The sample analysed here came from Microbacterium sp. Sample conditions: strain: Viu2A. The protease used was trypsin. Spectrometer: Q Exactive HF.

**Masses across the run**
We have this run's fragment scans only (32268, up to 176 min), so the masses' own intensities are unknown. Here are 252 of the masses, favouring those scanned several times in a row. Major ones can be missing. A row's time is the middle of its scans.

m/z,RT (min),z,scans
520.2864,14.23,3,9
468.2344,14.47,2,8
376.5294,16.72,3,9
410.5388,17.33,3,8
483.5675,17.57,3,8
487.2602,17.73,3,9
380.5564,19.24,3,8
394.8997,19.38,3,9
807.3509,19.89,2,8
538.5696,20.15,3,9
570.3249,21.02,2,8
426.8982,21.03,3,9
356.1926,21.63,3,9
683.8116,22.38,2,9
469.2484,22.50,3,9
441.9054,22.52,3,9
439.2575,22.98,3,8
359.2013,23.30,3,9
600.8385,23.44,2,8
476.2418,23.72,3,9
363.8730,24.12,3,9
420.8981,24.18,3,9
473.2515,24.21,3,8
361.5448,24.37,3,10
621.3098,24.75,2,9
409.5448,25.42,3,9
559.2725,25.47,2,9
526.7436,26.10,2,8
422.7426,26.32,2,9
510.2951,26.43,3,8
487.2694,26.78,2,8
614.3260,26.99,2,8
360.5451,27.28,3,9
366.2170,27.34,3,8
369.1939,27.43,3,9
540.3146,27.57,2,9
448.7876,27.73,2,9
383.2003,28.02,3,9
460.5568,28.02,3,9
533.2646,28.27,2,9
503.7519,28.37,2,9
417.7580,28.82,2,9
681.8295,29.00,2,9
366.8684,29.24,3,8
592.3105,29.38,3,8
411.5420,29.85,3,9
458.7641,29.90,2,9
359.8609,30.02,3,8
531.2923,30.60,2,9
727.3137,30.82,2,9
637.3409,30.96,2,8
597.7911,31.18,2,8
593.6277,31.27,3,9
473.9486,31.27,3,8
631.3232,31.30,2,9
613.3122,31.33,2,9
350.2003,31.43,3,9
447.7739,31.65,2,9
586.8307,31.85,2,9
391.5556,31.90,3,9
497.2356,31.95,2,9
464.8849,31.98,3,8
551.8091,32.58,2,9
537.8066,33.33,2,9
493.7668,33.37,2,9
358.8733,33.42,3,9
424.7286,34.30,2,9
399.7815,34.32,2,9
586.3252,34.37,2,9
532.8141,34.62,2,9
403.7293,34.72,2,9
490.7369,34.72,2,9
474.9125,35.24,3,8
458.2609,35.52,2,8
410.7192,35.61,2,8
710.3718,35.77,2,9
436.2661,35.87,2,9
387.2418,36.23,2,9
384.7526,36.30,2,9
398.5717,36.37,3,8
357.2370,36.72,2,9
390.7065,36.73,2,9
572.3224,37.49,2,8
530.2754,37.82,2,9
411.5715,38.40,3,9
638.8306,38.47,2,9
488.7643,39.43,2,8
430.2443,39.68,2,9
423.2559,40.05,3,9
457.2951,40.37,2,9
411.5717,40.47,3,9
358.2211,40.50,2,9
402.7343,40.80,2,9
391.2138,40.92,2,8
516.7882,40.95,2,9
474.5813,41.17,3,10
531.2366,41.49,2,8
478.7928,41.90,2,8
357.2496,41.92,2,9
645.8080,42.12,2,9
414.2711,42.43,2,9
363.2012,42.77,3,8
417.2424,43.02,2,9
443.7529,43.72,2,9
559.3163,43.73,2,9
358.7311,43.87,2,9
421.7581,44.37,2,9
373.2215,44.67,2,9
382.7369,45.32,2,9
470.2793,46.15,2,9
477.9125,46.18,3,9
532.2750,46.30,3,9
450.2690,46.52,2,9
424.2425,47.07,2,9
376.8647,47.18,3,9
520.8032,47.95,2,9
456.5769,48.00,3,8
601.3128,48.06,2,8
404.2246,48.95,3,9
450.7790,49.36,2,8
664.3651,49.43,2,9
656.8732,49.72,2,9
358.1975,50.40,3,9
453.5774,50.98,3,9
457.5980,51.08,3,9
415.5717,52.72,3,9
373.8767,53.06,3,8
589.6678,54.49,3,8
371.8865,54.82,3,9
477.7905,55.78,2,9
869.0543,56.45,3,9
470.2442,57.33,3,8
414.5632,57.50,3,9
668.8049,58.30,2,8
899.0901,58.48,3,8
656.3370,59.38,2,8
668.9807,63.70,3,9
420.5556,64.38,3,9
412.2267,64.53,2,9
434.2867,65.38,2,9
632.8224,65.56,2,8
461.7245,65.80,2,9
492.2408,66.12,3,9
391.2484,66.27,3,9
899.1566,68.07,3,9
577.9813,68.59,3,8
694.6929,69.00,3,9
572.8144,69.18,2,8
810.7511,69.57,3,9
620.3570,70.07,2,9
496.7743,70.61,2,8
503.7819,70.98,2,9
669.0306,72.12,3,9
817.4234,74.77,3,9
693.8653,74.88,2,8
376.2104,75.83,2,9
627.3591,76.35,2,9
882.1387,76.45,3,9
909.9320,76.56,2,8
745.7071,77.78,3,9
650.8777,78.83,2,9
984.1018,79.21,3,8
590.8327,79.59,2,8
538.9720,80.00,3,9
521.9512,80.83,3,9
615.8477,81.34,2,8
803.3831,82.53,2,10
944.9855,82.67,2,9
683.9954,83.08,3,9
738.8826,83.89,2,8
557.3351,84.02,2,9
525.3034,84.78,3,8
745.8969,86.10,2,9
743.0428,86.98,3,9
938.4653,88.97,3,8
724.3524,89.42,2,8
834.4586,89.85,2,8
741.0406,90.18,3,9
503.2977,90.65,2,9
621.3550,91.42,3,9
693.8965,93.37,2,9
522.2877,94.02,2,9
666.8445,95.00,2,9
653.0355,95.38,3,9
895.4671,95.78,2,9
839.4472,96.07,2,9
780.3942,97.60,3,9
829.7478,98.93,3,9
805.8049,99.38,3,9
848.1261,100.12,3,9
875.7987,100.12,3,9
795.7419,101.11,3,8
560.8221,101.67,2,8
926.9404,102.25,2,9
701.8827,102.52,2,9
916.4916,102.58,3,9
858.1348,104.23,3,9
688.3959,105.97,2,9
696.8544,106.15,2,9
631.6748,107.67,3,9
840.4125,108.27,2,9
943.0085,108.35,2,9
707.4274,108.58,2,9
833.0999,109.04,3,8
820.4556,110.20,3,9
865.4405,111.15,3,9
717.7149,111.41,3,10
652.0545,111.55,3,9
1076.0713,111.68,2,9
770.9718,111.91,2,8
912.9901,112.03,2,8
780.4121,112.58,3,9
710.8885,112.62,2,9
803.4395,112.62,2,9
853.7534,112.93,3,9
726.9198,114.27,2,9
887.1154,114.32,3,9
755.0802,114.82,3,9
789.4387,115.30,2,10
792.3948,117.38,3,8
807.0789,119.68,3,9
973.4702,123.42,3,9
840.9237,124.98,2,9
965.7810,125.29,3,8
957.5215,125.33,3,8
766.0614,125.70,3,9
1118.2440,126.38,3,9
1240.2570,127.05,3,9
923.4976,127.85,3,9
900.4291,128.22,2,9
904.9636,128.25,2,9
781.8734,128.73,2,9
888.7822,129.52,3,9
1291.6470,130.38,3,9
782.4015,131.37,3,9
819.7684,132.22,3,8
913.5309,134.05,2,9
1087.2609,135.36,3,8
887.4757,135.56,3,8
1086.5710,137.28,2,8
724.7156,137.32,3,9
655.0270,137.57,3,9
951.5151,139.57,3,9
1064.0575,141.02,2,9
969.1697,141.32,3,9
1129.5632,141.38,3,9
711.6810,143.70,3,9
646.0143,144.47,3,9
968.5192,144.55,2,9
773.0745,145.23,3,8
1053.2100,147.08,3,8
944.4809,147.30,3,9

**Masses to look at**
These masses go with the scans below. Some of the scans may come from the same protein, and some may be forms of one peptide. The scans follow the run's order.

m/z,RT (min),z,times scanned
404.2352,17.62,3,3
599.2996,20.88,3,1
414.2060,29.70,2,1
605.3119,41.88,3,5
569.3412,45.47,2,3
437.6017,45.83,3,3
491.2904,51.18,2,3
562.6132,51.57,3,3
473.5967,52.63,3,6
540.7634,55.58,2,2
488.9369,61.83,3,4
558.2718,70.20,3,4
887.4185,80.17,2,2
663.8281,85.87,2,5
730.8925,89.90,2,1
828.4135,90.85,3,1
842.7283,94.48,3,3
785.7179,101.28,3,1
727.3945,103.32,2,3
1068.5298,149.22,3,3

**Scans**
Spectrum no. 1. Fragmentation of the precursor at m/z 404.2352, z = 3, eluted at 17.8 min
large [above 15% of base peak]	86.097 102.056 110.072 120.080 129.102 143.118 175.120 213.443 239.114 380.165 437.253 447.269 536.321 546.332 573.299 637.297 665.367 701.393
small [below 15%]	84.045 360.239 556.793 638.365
Peak annotations:
175.120 → y1+ +R
360.239 → y3+ +GK
447.269 → y4+ +S
546.332 → y5+ +V
239.114 → b2+ +HT
437.253 → b4+ +VV
536.321 → b5+ +V
665.367 → b6+ +E
84.045 → imm E-H2O
102.056 → imm E
110.072 → imm H
Leading candidate: HTVVVEVSGKR (confidence 99%)
Protein: ATP-grasp domain-containing protein (F6W70_15260, A0A4Y4B6G9, Microbacterium maritypicum)

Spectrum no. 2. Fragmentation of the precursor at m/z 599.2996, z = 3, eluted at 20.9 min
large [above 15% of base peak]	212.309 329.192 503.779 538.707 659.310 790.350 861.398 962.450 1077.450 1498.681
Peak annotations:
329.192 → y3+ +GPR
659.310 → y7+
790.350 → y8+ +M
861.398 → y9+ +A
962.450 → y10+ +T
1077.450 → y11+ +D
503.779 → b9++
Leading candidate: RKPTVHDTAMTGGDGPR (confidence 90%)
Protein: 3,4-dihydroxyphenylacetate 2,3-dioxygenase (hpaD, A0ACD4B909, Microbacterium maritypicum)

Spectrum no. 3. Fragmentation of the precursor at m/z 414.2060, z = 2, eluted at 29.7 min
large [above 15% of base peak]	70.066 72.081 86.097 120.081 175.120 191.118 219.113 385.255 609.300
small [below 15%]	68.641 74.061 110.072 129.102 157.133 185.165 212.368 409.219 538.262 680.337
Peak annotations:
175.120 → y1+ +R
409.219 → y3+ +YA
538.262 → y4+ +E
609.300 → y5+ +A
680.337 → y6+ +A
219.113 → b2+ +FA
191.118 → a2+
120.081 → imm F
Leading candidate: FAAEYAR (confidence 99%)
Protein: Phosphate acetyltransferase (F6W70_03485, A0AAD3X389, Microbacterium maritypicum)

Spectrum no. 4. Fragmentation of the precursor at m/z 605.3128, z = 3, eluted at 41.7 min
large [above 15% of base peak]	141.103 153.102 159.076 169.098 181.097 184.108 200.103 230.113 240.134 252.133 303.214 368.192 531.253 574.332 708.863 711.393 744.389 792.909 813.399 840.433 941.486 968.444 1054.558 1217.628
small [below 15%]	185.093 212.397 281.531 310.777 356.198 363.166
Peak annotations:
303.214 → y2+ +RK
574.332 → y5+ +GVD
711.393 → y6+ +H
356.198 → y6++
840.433 → y7+ +E
941.486 → y8+ +T
1054.558 → y9+ +L
1217.628 → y10+ +Y
708.863 → y12++ +AQ
744.389 → y13++ +A
792.909 → y14++ +P
230.113 → b3+ +AGT
141.103 → internal-PA-CO
159.076 → internal-GT
169.098 → internal-PA
200.103 → internal-AQ
240.134 → internal-PAA
363.166 → internal-AQY
368.192 → internal-PAAQ
531.253 → internal-PAAQY
Leading candidate: AGTPAAQYLTEHGVDRK (confidence 99%)
Protein: Aconitate hydratase A (F6W70_08850, A0AAD3X587, Microbacterium maritypicum)

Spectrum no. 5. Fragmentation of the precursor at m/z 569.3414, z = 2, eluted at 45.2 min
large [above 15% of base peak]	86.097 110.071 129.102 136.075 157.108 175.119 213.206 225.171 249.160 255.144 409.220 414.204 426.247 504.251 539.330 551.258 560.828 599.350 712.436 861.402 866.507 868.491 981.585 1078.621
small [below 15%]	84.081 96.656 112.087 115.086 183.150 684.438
Peak annotations:
175.119 → y1+ +R
426.247 → y4+ +PGP
539.330 → y5+ +L
868.491 → y8+ +VTE
981.585 → y9+ +L
599.350 → b5+
712.436 → b6+ +L
866.507 → b8+ +PG
157.108 → y1-H2O+
255.144 → y2-NH3+
409.220 → y4-NH3+
684.438 → a6+
560.828 → precursor-NH3++
86.097 → imm L/I
112.087 → imm R-NH3
Leading candidate: RLVTELPGPR (confidence 99%)
Protein: 4-aminobutyrate aminotransferase (gabT, A0A4Y4B4Y3, Microbacterium maritypicum)

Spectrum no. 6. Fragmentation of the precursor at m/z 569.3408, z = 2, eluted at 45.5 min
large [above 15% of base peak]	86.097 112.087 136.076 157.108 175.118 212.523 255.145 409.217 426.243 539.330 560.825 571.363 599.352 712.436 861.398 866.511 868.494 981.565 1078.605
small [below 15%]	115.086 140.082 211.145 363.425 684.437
Same precursor as scan 5 and at about the same time. Shared peaks include that scan's b5+, b6+, b8+, y1+, y4+, y5+, y8+ and y9+.
Peak annotations:
175.118 → y1+ +R
426.243 → y4+ +PGP
539.330 → y5+ +L
868.494 → y8+ +VTE
981.565 → y9+ +L
599.352 → b5+
712.436 → b6+ +L
866.511 → b8+ +PG
157.108 → y1-H2O+
255.145 → y2-NH3+
409.217 → y4-NH3+
684.437 → a6+
560.825 → precursor-NH3++
211.145 → internal-LP
86.097 → imm L/I
112.087 → imm R-NH3
Leading candidate: RLVTELPGPR (confidence 99%)
Protein: 4-aminobutyrate aminotransferase (gabT, A0A4Y4B4Y3, Microbacterium maritypicum)

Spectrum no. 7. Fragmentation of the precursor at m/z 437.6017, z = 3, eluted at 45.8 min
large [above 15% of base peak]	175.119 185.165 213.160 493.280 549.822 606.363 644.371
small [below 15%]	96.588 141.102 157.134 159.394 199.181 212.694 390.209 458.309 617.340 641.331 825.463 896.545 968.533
Peak annotations:
175.119 → y1+ +R
458.309 → y4+ +IAV
644.371 → y6+ +GE
493.280 → y9++ +ANR
549.822 → y10++ +I
606.363 → y11++ +L
213.160 → b2+ +VL
968.533 → y9-NH3+
185.165 → a2+
Leading candidate: VLIANRGEIAVR (confidence 99%)
Protein: ATP-grasp domain-containing protein (F6W70_15260, A0A4Y4B6G9, Microbacterium maritypicum)

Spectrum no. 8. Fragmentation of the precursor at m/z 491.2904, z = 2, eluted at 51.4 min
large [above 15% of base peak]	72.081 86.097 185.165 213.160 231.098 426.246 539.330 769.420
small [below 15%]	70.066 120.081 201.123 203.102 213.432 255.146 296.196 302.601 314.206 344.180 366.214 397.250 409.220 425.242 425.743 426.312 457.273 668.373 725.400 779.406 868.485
Compared with scan 6, this peptide measures about 156.10 Da lighter. The peaks in common include that scan's y4+, y5+ and y8+.
Peak annotations:
426.246 → y4+
539.330 → y5+ +L
668.373 → y6+ +E
769.420 → y7+ +T
868.485 → y8+ +V
213.160 → b2+ +LV
314.206 → b3+ +T
255.146 → y2-NH3+
409.220 → y4-NH3+
425.743 → y8-H2O++
296.196 → b3-H2O+
425.242 → b4-H2O+
185.165 → a2+
201.123 → internal-VT
203.102 → internal-TE-CO
231.098 → internal-TE
344.180 → internal-TEL
70.066 → imm P
72.081 → imm V
86.097 → imm L/I
Leading candidate: LVTELPGPR (confidence 99%)
Protein: 4-aminobutyrate aminotransferase (gabT, A0A4Y4B4Y3, Microbacterium maritypicum)

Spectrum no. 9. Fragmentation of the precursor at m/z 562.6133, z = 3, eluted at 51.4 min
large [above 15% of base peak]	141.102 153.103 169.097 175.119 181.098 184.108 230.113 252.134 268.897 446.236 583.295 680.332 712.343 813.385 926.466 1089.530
Compared with scan 4, the neutral mass is about 128.10 Da lighter. Recurring here: that scan's b3+. Shifted by that mass: that scan's y2+ to 175.119 (y1+ here), y5+ to 446.236 (y4+ here), y6+ to 583.295 (y5+ here), y7+ to 712.343 (y6+ here), y8+ to 813.385 (y7+ here).
Peak annotations:
175.119 → y1+ +R
446.236 → y4+ +GVD
583.295 → y5+ +H
712.343 → y6+ +E
813.385 → y7+ +T
926.466 → y8+ +L
1089.530 → y9+ +Y
680.332 → y12++ +AAQ
230.113 → b3+ +AGT
141.102 → internal-PA-CO
169.097 → internal-PA
Leading candidate: AGTPAAQYLTEHGVDR (confidence 99%)
Protein: Aconitate hydratase A (F6W70_08850, A0AAD3X587, Microbacterium maritypicum)

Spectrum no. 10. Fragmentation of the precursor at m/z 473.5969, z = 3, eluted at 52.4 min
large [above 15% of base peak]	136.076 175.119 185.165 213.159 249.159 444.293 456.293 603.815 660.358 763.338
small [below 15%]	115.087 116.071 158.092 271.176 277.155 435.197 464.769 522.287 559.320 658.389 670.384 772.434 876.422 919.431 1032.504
Peak annotations:
175.119 → y1+ +R
444.293 → y4+ +GVL
559.320 → y5+ +D
658.389 → y6+ +V
772.434 → y7+ +N
464.769 → y8++ +R
522.287 → y9++ +D
603.815 → y10++ +Y
660.358 → y11++ +I
213.159 → b2+ +VI
1032.504 → b9+
158.092 → y1-NH3+
271.176 → y2-NH3+
185.165 → a2+
249.159 → internal-IY-CO
277.155 → internal-IY
435.197 → internal-YDR
136.076 → imm Y
Leading candidate: VIYDRNVDGVLR (confidence 99%)
Protein: Aconitate hydratase A (F6W70_08850, A0AAD3X587, Microbacterium maritypicum)

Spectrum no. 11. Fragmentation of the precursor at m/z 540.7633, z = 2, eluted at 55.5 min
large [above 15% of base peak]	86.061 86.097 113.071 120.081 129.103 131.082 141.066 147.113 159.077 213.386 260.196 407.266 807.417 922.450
Peak annotations:
147.113 → y1+ +K
260.196 → y2+ +L
407.266 → y3+ +F
807.417 → y7+
922.450 → y8+ +D
159.077 → b2+ +GT
129.103 → y1-H2O+
141.066 → b2-H2O+
131.082 → a2+
86.097 → imm L/I
120.081 → imm F
Leading candidate: GTDGEDVFLK (confidence 99%)
Protein: Aconitate hydratase A (F6W70_08850, A0AAD3X587, Microbacterium maritypicum)

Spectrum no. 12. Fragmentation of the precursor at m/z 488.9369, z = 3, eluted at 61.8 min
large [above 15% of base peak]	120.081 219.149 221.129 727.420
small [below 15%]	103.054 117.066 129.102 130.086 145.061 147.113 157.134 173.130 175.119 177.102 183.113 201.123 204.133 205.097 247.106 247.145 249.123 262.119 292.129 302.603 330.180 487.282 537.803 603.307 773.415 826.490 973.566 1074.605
Peak annotations:
147.113 → y1+ +K
204.133 → y2+ +G
727.420 → y7+
826.490 → y8+ +V
973.566 → y9+ +F
487.282 → y9++
1074.605 → y10+ +T
537.803 → y10++
145.061 → b2+ +SG
292.129 → b3+ +F
129.102 → y1-H2O+
130.086 → y1-NH3+
117.066 → a2+
173.130 → internal-VT-CO
177.102 → internal-GF-CO
183.113 → internal-VT-H2O
201.123 → internal-VT
205.097 → internal-GF
219.149 → internal-FV-CO
221.129 → internal-TF-CO
247.145 → internal-FV
249.123 → internal-TF
120.081 → imm F
Leading candidate: SGFVTFVGRPNVGK (confidence 99%)
Protein: GTPase Era (era, A0AAD4A0A9, Microbacterium maritypicum)

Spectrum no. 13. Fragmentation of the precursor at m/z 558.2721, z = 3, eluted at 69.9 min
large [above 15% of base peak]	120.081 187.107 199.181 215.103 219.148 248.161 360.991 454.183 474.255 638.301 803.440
Peak annotations:
248.161 → y2+ +TK
474.255 → y4+ +PE
454.183 → b5+
638.301 → b7+ +IA
187.107 → internal-VD-CO
215.103 → internal-VD
120.081 → imm F
Leading candidate: GHGAMIAAEFVDPETK (confidence 90%)
Protein: 4-aminobutyrate aminotransferase (gabT, A0A4Y4B4Y3, Microbacterium maritypicum)

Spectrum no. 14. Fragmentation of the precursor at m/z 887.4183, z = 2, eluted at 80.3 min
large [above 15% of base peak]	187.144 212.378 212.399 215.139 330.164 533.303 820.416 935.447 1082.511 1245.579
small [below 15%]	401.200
Peak annotations:
533.303 → y5+
820.416 → y8+ +TAD
935.447 → y9+ +D
1082.511 → y10+ +F
1245.579 → y11+ +Y
215.139 → b2+ +TL
330.164 → b3+ +D
401.200 → b4+ +A
187.144 → a2+
Leading candidate: TLDAQYFDTADGTLSR (confidence 99%)
Protein: CYTH domain-containing protein (NMQ05_07030, A0ACD4BA44, Microbacterium maritypicum)

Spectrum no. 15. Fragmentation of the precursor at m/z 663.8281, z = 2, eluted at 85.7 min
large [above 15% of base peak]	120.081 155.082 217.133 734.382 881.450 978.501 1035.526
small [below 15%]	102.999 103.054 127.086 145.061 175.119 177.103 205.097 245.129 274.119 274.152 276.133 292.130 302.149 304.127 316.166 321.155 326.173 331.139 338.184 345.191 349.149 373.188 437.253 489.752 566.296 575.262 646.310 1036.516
Peak annotations:
175.119 → y1+ +R
338.184 → y2+ +Y
437.253 → y3+ +V
566.296 → y4+ +E
734.382 → y6+ +AP
881.450 → y7+ +F
978.501 → y8+ +P
489.752 → y8++
1035.526 → y9+ +G
145.061 → b2+ +SG
292.130 → b3+ +F
349.149 → b4+ +G
321.155 → y2-NH3+
274.119 → b3-H2O+
331.139 → b4-H2O+
575.262 → b6-H2O+
646.310 → b7-H2O+
127.086 → internal-GP-CO
155.082 → internal-GP
177.103 → internal-GF-CO
205.097 → internal-GF
217.133 → internal-PF-CO
245.129 → internal-PF
302.149 → internal-FGP
316.166 → internal-PFA
326.173 → internal-PEV
373.188 → internal-GPFA
120.081 → imm F
Leading candidate: SGFGPFAPEVYR (confidence 99%)
Protein: 4-aminobutyrate aminotransferase (gabT, A0A4Y4B4Y3, Microbacterium maritypicum)

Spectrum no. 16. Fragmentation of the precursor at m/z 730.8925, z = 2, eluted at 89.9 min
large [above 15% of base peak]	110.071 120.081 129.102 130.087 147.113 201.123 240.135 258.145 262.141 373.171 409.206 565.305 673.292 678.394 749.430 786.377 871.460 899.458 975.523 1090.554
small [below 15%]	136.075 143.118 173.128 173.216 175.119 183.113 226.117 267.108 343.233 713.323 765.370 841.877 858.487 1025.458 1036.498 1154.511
Peak annotations:
175.119 → y1+ +R
565.305 → y5+
678.394 → y6+ +L
749.430 → y7+ +A
975.523 → y9+ +PE
1090.554 → y10+ +D
201.123 → b2+ +LS
258.145 → b3+ +G
183.113 → b2-H2O+
240.135 → b3-H2O+
765.370 → b8-H2O+
173.128 → a2+
373.171 → internal-SGLD
136.075 → imm Y
Leading candidate: LSGLDPEALGAVYR (confidence 99%)
Protein: Protein translocase subunit SecD (secD, A0AAD4A056, Microbacterium maritypicum)
Probable second peptide in the scan: TREGNDLIHEMEEAGVFDK (3+, m/z 730.68): y1+ 147.113, y2+ 262.141, y3+ 409.206, b6+ 673.292, b7+ 786.377, b8+ 899.458, y9+ 1025.458

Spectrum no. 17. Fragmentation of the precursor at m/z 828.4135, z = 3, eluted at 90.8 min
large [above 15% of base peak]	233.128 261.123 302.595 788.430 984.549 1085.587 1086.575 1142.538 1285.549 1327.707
Peak annotations:
788.430 → y7+
984.549 → y9+ +PV
1085.587 → y10+ +T
1327.707 → y12+ +EL
1142.538 → y20++
1285.549 → b11+
233.128 → internal-PY-CO
261.123 → internal-PY
Leading candidate: KAPYFEGMTMELTPVKDIEGAR (confidence 90%)
Protein: Aconitate hydratase A (F6W70_08850, A0AAD3X587, Microbacterium maritypicum)

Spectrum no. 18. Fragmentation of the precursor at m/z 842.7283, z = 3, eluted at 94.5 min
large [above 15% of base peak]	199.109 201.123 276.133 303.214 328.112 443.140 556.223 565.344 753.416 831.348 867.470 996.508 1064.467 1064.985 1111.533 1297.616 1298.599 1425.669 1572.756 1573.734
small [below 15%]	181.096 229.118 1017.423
Peak annotations:
303.214 → y2+ +RK
565.344 → y4+ +YV
753.416 → y6+ +ST
867.470 → y7+ +N
996.508 → y8+ +E
1111.533 → y9+ +D
1297.616 → y10+ +W
1425.669 → y11+ +Q
1572.756 → y12+ +F
1064.467 → y17++
201.123 → b2+ +SL
181.096 → internal-PT-H2O
199.109 → internal-PT
229.118 → internal-DI
276.133 → internal-FQ
328.112 → internal-PDD
443.140 → internal-PDDD
556.223 → internal-PDDDI
Leading candidate: SLPTPDDDIFQWDENSTYVRK (confidence 99%)
Protein: a variant or close relative of Aconitate hydratase A (F6W70_08850, A0AAD3X587, Microbacterium maritypicum)

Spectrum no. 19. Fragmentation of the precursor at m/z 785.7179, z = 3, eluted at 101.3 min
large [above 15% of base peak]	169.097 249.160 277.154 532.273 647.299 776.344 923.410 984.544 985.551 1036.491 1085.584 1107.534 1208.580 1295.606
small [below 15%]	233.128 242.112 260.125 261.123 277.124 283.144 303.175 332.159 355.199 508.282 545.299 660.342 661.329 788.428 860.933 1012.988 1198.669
Against scan 17, the neutral mass is about 128.09 Da lighter. Recurring here: that scan's y7+, y9+ and y10+.
Peak annotations:
303.175 → y3+ +GAR
545.299 → y5+ +IE
788.428 → y7+ +KD
984.544 → y9+ +PV
1085.584 → y10+ +T
1198.669 → y11+ +L
169.097 → b2+ +AP
332.159 → b3+ +Y
985.551 → y9+ iso1
Leading candidate: APYFEGMTMELTPVKDIEGAR (confidence 90%)
Protein: Aconitate hydratase A (F6W70_08850, A0AAD3X587, Microbacterium maritypicum)
Probable second peptide in the scan: YISTALFEDLRED (2+, m/z 786.38): b2+ 277.154, y4+ 532.273, y5+ 647.299, y7+ 923.410, y8+ 1036.491, y10+ 1208.580, y11+ 1295.606

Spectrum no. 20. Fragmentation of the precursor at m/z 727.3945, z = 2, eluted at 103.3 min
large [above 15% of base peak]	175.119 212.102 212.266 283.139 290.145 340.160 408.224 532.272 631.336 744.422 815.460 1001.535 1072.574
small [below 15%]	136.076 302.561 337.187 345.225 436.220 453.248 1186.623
Peak annotations:
175.119 → y1+ +R
290.145 → y2+ +D
532.272 → y4+ +IE
631.336 → y5+ +V
744.422 → y6+ +L
815.460 → y7+ +A
1001.535 → y8+ +W
1072.574 → y9+ +A
1186.623 → y10+ +N
453.248 → b5+
436.220 → b5-NH3+
212.102 → internal-PN
283.139 → internal-PNA
340.160 → internal-GPNA
Leading candidate: IGPNAWALVIEDR (confidence 99%)
Protein: Uncharacterized protein (MLI01_10680, A0A4Y4B8G5, Microbacterium maritypicum)

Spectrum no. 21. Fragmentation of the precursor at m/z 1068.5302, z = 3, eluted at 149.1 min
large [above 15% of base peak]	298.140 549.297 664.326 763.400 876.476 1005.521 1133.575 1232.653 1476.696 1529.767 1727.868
Peak annotations:
549.297 → y5+
664.326 → y6+ +D
763.400 → y7+ +V
876.476 → y8+ +L
1005.521 → y9+ +E
1133.575 → y10+ +Q
1232.653 → y11+ +V
1529.767 → y14+ +PAE
1727.868 → y16+ +PT
1476.696 → b13+
298.140 → internal-PAE
Leading candidate: GTDGEDVFLKDIWPTPAEVQELVDSSISR (confidence 90%)
Protein: Aconitate hydratase A (F6W70_08850, A0AAD3X587, Microbacterium maritypicum)

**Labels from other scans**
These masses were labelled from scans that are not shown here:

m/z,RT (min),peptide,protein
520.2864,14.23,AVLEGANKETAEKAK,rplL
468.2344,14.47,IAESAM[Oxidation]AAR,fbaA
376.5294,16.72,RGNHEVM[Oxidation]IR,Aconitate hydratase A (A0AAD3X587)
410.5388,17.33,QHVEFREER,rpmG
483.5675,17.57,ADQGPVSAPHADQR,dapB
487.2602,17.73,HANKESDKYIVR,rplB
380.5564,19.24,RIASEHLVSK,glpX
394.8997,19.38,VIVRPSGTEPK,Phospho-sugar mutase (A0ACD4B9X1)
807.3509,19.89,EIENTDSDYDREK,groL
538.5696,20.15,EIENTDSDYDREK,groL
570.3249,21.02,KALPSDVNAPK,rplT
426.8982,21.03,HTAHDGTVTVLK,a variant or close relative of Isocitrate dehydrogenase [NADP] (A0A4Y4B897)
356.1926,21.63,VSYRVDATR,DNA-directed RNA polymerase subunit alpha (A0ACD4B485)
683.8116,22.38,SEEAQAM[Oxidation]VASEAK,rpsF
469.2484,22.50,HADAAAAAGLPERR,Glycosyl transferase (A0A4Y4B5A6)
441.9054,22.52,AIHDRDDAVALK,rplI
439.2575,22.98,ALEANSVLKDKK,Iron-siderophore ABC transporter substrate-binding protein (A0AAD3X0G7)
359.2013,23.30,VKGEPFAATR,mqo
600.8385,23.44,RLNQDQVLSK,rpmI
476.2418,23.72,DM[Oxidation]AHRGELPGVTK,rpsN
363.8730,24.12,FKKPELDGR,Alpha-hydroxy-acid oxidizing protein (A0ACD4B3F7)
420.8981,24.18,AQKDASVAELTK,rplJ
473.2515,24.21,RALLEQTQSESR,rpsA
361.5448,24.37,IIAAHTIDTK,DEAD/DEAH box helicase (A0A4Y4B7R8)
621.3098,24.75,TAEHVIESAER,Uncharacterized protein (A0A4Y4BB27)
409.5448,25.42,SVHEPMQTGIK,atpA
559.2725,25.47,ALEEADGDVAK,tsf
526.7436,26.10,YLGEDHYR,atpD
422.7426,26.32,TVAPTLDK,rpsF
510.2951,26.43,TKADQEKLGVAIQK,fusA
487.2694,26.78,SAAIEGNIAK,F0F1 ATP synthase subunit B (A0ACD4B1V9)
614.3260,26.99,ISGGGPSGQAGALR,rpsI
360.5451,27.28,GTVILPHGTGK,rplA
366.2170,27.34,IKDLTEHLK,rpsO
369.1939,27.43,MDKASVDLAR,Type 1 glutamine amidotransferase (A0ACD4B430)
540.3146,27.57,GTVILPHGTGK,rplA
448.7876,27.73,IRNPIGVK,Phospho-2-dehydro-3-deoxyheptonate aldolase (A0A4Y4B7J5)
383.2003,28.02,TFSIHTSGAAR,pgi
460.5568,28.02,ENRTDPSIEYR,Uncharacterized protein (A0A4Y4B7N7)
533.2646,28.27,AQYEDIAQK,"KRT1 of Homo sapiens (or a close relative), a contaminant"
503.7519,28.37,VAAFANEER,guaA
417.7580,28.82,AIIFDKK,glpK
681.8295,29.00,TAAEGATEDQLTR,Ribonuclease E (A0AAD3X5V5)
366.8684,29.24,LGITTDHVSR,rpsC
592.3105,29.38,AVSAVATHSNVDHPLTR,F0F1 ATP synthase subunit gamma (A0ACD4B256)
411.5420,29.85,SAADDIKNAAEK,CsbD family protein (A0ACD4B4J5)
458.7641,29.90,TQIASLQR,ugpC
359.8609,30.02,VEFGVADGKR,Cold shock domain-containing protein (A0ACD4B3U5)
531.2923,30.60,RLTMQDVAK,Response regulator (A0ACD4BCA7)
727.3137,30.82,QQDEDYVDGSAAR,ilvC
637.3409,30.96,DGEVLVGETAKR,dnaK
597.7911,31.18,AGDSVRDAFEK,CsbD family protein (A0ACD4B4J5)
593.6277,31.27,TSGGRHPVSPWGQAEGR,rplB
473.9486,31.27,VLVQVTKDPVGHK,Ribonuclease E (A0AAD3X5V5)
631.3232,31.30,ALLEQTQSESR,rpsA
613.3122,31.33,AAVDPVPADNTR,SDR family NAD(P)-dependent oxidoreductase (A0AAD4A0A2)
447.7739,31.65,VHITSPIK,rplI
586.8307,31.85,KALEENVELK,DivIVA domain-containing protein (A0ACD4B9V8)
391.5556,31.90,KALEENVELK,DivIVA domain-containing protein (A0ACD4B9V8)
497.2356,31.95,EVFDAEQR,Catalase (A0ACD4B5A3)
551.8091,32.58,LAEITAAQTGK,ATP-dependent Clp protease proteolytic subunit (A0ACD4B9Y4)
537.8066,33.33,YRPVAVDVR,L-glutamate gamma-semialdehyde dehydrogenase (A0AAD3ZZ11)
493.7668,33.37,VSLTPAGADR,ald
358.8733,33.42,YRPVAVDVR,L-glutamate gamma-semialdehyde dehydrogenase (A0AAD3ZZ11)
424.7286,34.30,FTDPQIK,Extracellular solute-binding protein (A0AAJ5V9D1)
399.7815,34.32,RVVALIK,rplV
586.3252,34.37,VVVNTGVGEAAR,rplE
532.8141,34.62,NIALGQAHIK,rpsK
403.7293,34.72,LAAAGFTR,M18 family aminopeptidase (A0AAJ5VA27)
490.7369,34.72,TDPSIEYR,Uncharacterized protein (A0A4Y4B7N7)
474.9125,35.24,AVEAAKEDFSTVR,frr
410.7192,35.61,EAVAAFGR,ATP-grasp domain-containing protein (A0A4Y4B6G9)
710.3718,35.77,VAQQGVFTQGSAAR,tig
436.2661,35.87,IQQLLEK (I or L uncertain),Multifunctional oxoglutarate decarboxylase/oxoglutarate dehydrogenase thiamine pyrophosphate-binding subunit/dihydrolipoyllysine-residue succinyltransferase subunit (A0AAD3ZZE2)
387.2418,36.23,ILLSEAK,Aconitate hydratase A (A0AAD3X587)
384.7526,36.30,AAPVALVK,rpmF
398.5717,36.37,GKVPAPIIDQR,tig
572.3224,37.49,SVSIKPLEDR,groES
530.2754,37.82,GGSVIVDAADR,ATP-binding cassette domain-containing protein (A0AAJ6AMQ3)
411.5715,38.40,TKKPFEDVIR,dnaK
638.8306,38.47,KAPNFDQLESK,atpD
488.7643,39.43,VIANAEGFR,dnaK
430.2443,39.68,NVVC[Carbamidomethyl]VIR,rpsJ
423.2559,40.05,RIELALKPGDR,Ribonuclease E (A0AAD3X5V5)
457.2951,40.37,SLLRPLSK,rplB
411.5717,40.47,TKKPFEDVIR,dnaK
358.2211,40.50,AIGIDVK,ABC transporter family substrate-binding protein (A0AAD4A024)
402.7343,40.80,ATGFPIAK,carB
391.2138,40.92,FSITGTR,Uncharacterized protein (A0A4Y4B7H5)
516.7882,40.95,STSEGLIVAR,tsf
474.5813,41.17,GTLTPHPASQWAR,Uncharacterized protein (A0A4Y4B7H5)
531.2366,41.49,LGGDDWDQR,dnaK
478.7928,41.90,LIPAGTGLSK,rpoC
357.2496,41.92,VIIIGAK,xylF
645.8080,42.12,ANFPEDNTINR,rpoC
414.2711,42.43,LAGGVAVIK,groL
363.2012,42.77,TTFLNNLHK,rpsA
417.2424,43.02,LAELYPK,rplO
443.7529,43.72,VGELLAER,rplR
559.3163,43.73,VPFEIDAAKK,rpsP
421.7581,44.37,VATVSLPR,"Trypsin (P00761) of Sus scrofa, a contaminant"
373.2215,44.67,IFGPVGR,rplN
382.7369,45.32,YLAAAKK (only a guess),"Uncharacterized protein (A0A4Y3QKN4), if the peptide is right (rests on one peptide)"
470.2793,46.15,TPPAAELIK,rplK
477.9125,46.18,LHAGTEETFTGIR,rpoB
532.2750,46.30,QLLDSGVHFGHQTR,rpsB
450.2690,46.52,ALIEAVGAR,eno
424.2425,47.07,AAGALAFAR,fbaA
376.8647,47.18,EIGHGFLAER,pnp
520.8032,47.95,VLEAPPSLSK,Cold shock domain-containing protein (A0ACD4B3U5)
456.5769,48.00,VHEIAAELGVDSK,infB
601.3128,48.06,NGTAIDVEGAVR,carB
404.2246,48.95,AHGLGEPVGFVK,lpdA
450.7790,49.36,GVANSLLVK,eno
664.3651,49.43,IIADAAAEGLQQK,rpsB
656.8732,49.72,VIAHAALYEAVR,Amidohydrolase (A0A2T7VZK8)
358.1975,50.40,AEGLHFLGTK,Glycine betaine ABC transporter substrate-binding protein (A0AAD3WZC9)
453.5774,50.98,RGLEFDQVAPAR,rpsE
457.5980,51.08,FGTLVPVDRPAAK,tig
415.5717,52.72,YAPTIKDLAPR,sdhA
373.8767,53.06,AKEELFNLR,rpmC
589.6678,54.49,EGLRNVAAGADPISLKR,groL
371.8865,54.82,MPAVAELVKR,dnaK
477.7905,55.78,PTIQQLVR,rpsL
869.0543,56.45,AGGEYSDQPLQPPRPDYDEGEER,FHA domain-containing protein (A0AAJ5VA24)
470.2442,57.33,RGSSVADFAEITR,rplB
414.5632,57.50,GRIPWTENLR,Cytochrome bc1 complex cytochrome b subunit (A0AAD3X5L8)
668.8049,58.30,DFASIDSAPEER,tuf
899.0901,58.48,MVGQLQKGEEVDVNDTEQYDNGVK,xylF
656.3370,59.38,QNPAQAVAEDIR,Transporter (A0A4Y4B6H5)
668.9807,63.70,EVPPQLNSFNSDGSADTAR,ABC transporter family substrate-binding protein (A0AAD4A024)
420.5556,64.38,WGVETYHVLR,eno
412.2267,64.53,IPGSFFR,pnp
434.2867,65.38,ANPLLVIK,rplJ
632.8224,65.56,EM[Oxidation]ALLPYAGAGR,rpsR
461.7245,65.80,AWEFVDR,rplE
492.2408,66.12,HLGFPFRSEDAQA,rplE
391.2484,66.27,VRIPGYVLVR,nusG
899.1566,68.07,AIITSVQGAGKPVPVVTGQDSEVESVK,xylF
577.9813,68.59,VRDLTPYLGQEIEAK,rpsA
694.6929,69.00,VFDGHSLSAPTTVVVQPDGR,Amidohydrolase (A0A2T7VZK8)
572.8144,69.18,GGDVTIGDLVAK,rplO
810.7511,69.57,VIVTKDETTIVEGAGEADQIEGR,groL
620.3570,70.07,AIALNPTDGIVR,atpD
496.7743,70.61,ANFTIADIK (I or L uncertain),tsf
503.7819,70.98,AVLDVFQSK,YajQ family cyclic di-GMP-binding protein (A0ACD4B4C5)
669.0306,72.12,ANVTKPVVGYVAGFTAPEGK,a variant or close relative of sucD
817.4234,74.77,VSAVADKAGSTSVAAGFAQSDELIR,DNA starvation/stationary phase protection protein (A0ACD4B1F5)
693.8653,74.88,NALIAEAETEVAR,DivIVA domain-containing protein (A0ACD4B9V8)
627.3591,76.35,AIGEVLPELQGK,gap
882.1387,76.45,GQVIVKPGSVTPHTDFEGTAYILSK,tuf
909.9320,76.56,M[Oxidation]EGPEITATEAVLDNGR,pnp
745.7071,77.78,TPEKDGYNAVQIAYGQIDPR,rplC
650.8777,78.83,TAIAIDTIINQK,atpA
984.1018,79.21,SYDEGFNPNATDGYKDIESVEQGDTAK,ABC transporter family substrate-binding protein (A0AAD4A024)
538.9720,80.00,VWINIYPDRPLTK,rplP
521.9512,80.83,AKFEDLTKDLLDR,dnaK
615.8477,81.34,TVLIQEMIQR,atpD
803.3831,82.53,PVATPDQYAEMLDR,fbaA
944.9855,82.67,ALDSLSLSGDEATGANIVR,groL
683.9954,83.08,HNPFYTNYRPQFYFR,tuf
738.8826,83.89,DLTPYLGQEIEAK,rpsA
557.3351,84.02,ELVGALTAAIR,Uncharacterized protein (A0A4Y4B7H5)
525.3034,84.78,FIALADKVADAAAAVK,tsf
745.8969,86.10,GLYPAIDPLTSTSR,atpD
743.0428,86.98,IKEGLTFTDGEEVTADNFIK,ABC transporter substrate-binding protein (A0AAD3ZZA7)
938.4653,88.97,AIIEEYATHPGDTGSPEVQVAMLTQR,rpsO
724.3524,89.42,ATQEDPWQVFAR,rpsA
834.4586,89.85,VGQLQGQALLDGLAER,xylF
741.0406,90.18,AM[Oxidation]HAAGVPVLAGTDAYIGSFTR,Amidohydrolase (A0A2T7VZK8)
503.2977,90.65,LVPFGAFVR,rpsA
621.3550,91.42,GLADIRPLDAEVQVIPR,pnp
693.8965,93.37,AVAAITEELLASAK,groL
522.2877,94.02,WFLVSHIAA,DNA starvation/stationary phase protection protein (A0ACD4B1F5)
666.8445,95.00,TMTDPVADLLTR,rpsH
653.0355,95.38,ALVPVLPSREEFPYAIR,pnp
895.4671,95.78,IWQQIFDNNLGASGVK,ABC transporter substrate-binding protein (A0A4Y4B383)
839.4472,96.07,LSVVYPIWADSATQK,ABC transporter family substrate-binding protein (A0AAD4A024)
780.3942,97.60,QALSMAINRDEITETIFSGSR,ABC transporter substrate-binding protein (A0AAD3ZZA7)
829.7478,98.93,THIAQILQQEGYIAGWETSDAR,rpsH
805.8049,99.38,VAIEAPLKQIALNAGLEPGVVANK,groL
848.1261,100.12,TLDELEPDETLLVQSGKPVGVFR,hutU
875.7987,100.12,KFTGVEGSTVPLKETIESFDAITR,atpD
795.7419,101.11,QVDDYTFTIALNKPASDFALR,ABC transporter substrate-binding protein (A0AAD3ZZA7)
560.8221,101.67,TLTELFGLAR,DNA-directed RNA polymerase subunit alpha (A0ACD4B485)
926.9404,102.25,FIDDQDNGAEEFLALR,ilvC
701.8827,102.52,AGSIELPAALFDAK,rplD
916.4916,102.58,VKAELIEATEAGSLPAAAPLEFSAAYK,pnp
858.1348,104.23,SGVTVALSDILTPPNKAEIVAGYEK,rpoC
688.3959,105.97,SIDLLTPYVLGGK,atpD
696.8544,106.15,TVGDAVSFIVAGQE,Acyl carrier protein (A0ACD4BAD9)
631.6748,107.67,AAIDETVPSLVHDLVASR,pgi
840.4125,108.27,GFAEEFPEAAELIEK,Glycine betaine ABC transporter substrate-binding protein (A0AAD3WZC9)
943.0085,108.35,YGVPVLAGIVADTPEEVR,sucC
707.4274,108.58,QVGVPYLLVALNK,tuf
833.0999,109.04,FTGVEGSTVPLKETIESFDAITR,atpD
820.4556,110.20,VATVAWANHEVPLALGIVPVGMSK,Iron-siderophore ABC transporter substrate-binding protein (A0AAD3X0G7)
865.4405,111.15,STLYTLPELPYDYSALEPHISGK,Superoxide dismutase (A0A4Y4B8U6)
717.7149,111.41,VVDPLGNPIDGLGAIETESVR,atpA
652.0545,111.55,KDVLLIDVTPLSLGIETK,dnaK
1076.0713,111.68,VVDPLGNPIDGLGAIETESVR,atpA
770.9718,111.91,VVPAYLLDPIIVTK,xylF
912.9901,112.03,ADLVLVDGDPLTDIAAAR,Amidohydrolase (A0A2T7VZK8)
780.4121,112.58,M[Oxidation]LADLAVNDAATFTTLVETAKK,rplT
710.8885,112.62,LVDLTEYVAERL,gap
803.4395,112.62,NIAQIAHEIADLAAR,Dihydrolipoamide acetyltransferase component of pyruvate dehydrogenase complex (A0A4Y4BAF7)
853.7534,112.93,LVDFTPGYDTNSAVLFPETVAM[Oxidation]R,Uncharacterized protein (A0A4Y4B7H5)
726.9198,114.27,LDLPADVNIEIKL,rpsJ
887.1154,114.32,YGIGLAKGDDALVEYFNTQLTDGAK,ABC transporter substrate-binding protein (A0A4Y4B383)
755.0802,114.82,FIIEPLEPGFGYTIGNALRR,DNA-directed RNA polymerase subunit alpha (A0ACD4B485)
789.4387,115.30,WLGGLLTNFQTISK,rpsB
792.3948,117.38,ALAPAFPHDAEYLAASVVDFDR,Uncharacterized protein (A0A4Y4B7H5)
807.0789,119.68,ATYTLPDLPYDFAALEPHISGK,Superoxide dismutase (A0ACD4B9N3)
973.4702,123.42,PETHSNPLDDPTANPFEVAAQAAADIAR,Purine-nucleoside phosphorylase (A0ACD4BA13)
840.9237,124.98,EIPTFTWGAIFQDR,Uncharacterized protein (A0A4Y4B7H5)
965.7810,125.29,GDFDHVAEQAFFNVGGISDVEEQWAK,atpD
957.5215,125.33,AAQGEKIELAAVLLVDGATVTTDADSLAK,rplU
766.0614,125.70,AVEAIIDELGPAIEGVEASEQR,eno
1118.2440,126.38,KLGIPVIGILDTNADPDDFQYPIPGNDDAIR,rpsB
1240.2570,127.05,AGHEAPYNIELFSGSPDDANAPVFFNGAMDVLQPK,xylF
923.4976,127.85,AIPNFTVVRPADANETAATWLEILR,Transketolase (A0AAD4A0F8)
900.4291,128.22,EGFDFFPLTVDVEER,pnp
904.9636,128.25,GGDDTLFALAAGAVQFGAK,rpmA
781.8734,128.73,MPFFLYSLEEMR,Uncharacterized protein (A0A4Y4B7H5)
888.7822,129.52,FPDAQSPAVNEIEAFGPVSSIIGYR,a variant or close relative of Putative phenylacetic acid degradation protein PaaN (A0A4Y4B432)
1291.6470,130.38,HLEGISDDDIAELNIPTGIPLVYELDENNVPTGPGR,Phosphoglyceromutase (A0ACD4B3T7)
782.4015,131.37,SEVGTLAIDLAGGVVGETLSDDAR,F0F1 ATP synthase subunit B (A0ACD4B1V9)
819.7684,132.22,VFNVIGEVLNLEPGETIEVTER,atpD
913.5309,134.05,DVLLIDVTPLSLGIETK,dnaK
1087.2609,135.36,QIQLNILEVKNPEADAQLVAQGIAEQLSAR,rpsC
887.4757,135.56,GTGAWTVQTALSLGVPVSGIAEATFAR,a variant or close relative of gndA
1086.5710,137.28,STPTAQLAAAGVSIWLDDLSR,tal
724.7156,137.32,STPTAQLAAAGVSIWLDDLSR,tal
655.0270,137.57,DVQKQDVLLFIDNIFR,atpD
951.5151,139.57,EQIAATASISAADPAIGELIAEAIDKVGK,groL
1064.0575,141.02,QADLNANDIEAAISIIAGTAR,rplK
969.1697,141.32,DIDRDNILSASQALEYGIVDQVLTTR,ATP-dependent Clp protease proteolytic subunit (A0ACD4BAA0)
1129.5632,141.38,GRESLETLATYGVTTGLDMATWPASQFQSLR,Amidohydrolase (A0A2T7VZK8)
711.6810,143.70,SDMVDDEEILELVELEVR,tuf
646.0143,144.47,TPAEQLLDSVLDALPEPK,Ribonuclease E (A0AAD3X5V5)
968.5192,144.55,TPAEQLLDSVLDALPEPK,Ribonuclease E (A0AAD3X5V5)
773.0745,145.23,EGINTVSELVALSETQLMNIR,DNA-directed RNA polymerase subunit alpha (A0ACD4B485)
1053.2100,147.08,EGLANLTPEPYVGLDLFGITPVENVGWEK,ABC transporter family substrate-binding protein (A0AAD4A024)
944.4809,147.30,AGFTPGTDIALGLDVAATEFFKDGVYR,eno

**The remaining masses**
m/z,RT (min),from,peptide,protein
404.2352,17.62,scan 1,HTVVVEVSGKR,ATP-grasp domain-containing protein (A0A4Y4B6G9)
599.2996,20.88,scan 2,RKPTVHDTAMTGGDGPR,hpaD
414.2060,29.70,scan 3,FAAEYAR,Phosphate acetyltransferase (A0AAD3X389)
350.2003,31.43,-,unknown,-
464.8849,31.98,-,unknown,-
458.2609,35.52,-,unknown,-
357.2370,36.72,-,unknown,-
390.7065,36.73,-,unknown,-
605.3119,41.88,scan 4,AGTPAAQYLTEHGVDRK,Aconitate hydratase A (A0AAD3X587)
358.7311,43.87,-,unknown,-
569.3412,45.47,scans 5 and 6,RLVTELPGPR,gabT
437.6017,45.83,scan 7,VLIANRGEIAVR,ATP-grasp domain-containing protein (A0A4Y4B6G9)
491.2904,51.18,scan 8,LVTELPGPR,gabT
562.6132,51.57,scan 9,AGTPAAQYLTEHGVDR,Aconitate hydratase A (A0AAD3X587)
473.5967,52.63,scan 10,VIYDRNVDGVLR,Aconitate hydratase A (A0AAD3X587)
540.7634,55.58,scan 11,GTDGEDVFLK,Aconitate hydratase A (A0AAD3X587)
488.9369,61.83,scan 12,SGFVTFVGRPNVGK,era
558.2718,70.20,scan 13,GHGAMIAAEFVDPETK,gabT
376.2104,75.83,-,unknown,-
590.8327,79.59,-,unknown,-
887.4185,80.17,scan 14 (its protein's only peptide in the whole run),TLDAQYFDTADGTLSR,CYTH domain-containing protein (A0ACD4BA44) (rests on one peptide)
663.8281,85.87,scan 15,SGFGPFAPEVYR,gabT
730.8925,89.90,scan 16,LSGLDPEALGAVYR,secD
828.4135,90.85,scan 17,KAPYFEGMTMELTPVKDIEGAR,Aconitate hydratase A (A0AAD3X587)
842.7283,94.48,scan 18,SLPTPDDDIFQWDENSTYVRK,a variant or close relative of Aconitate hydratase A (A0AAD3X587)
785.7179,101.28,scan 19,APYFEGMTMELTPVKDIEGAR,Aconitate hydratase A (A0AAD3X587)
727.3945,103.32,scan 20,IGPNAWALVIEDR,Uncharacterized protein (A0A4Y4B8G5)
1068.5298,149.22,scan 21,GTDGEDVFLKDIWPTPAEVQELVDSSISR,Aconitate hydratase A (A0AAD3X587)

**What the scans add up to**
- Scans 1 and 7: 2 peptides of ATP-grasp domain-containing protein (F6W70_15260, A0A4Y4B6G9, Microbacterium maritypicum). These scans cover residues 7-18 and 470-480 of its 588 residues.
- Scans 4, 9, 10, 11, 17, 18, 19 and 21: 8 peptides of Aconitate hydratase A (F6W70_08850, A0AAD3X587, Microbacterium maritypicum) or of its close relatives.
- Scans 5, 6, 8, 13 and 15: 4 peptides of 4-aminobutyrate aminotransferase (gabT, A0A4Y4B4Y3, Microbacterium maritypicum). These scans cover residues 23-32, 186-197 and 380-395 of its 454 residues.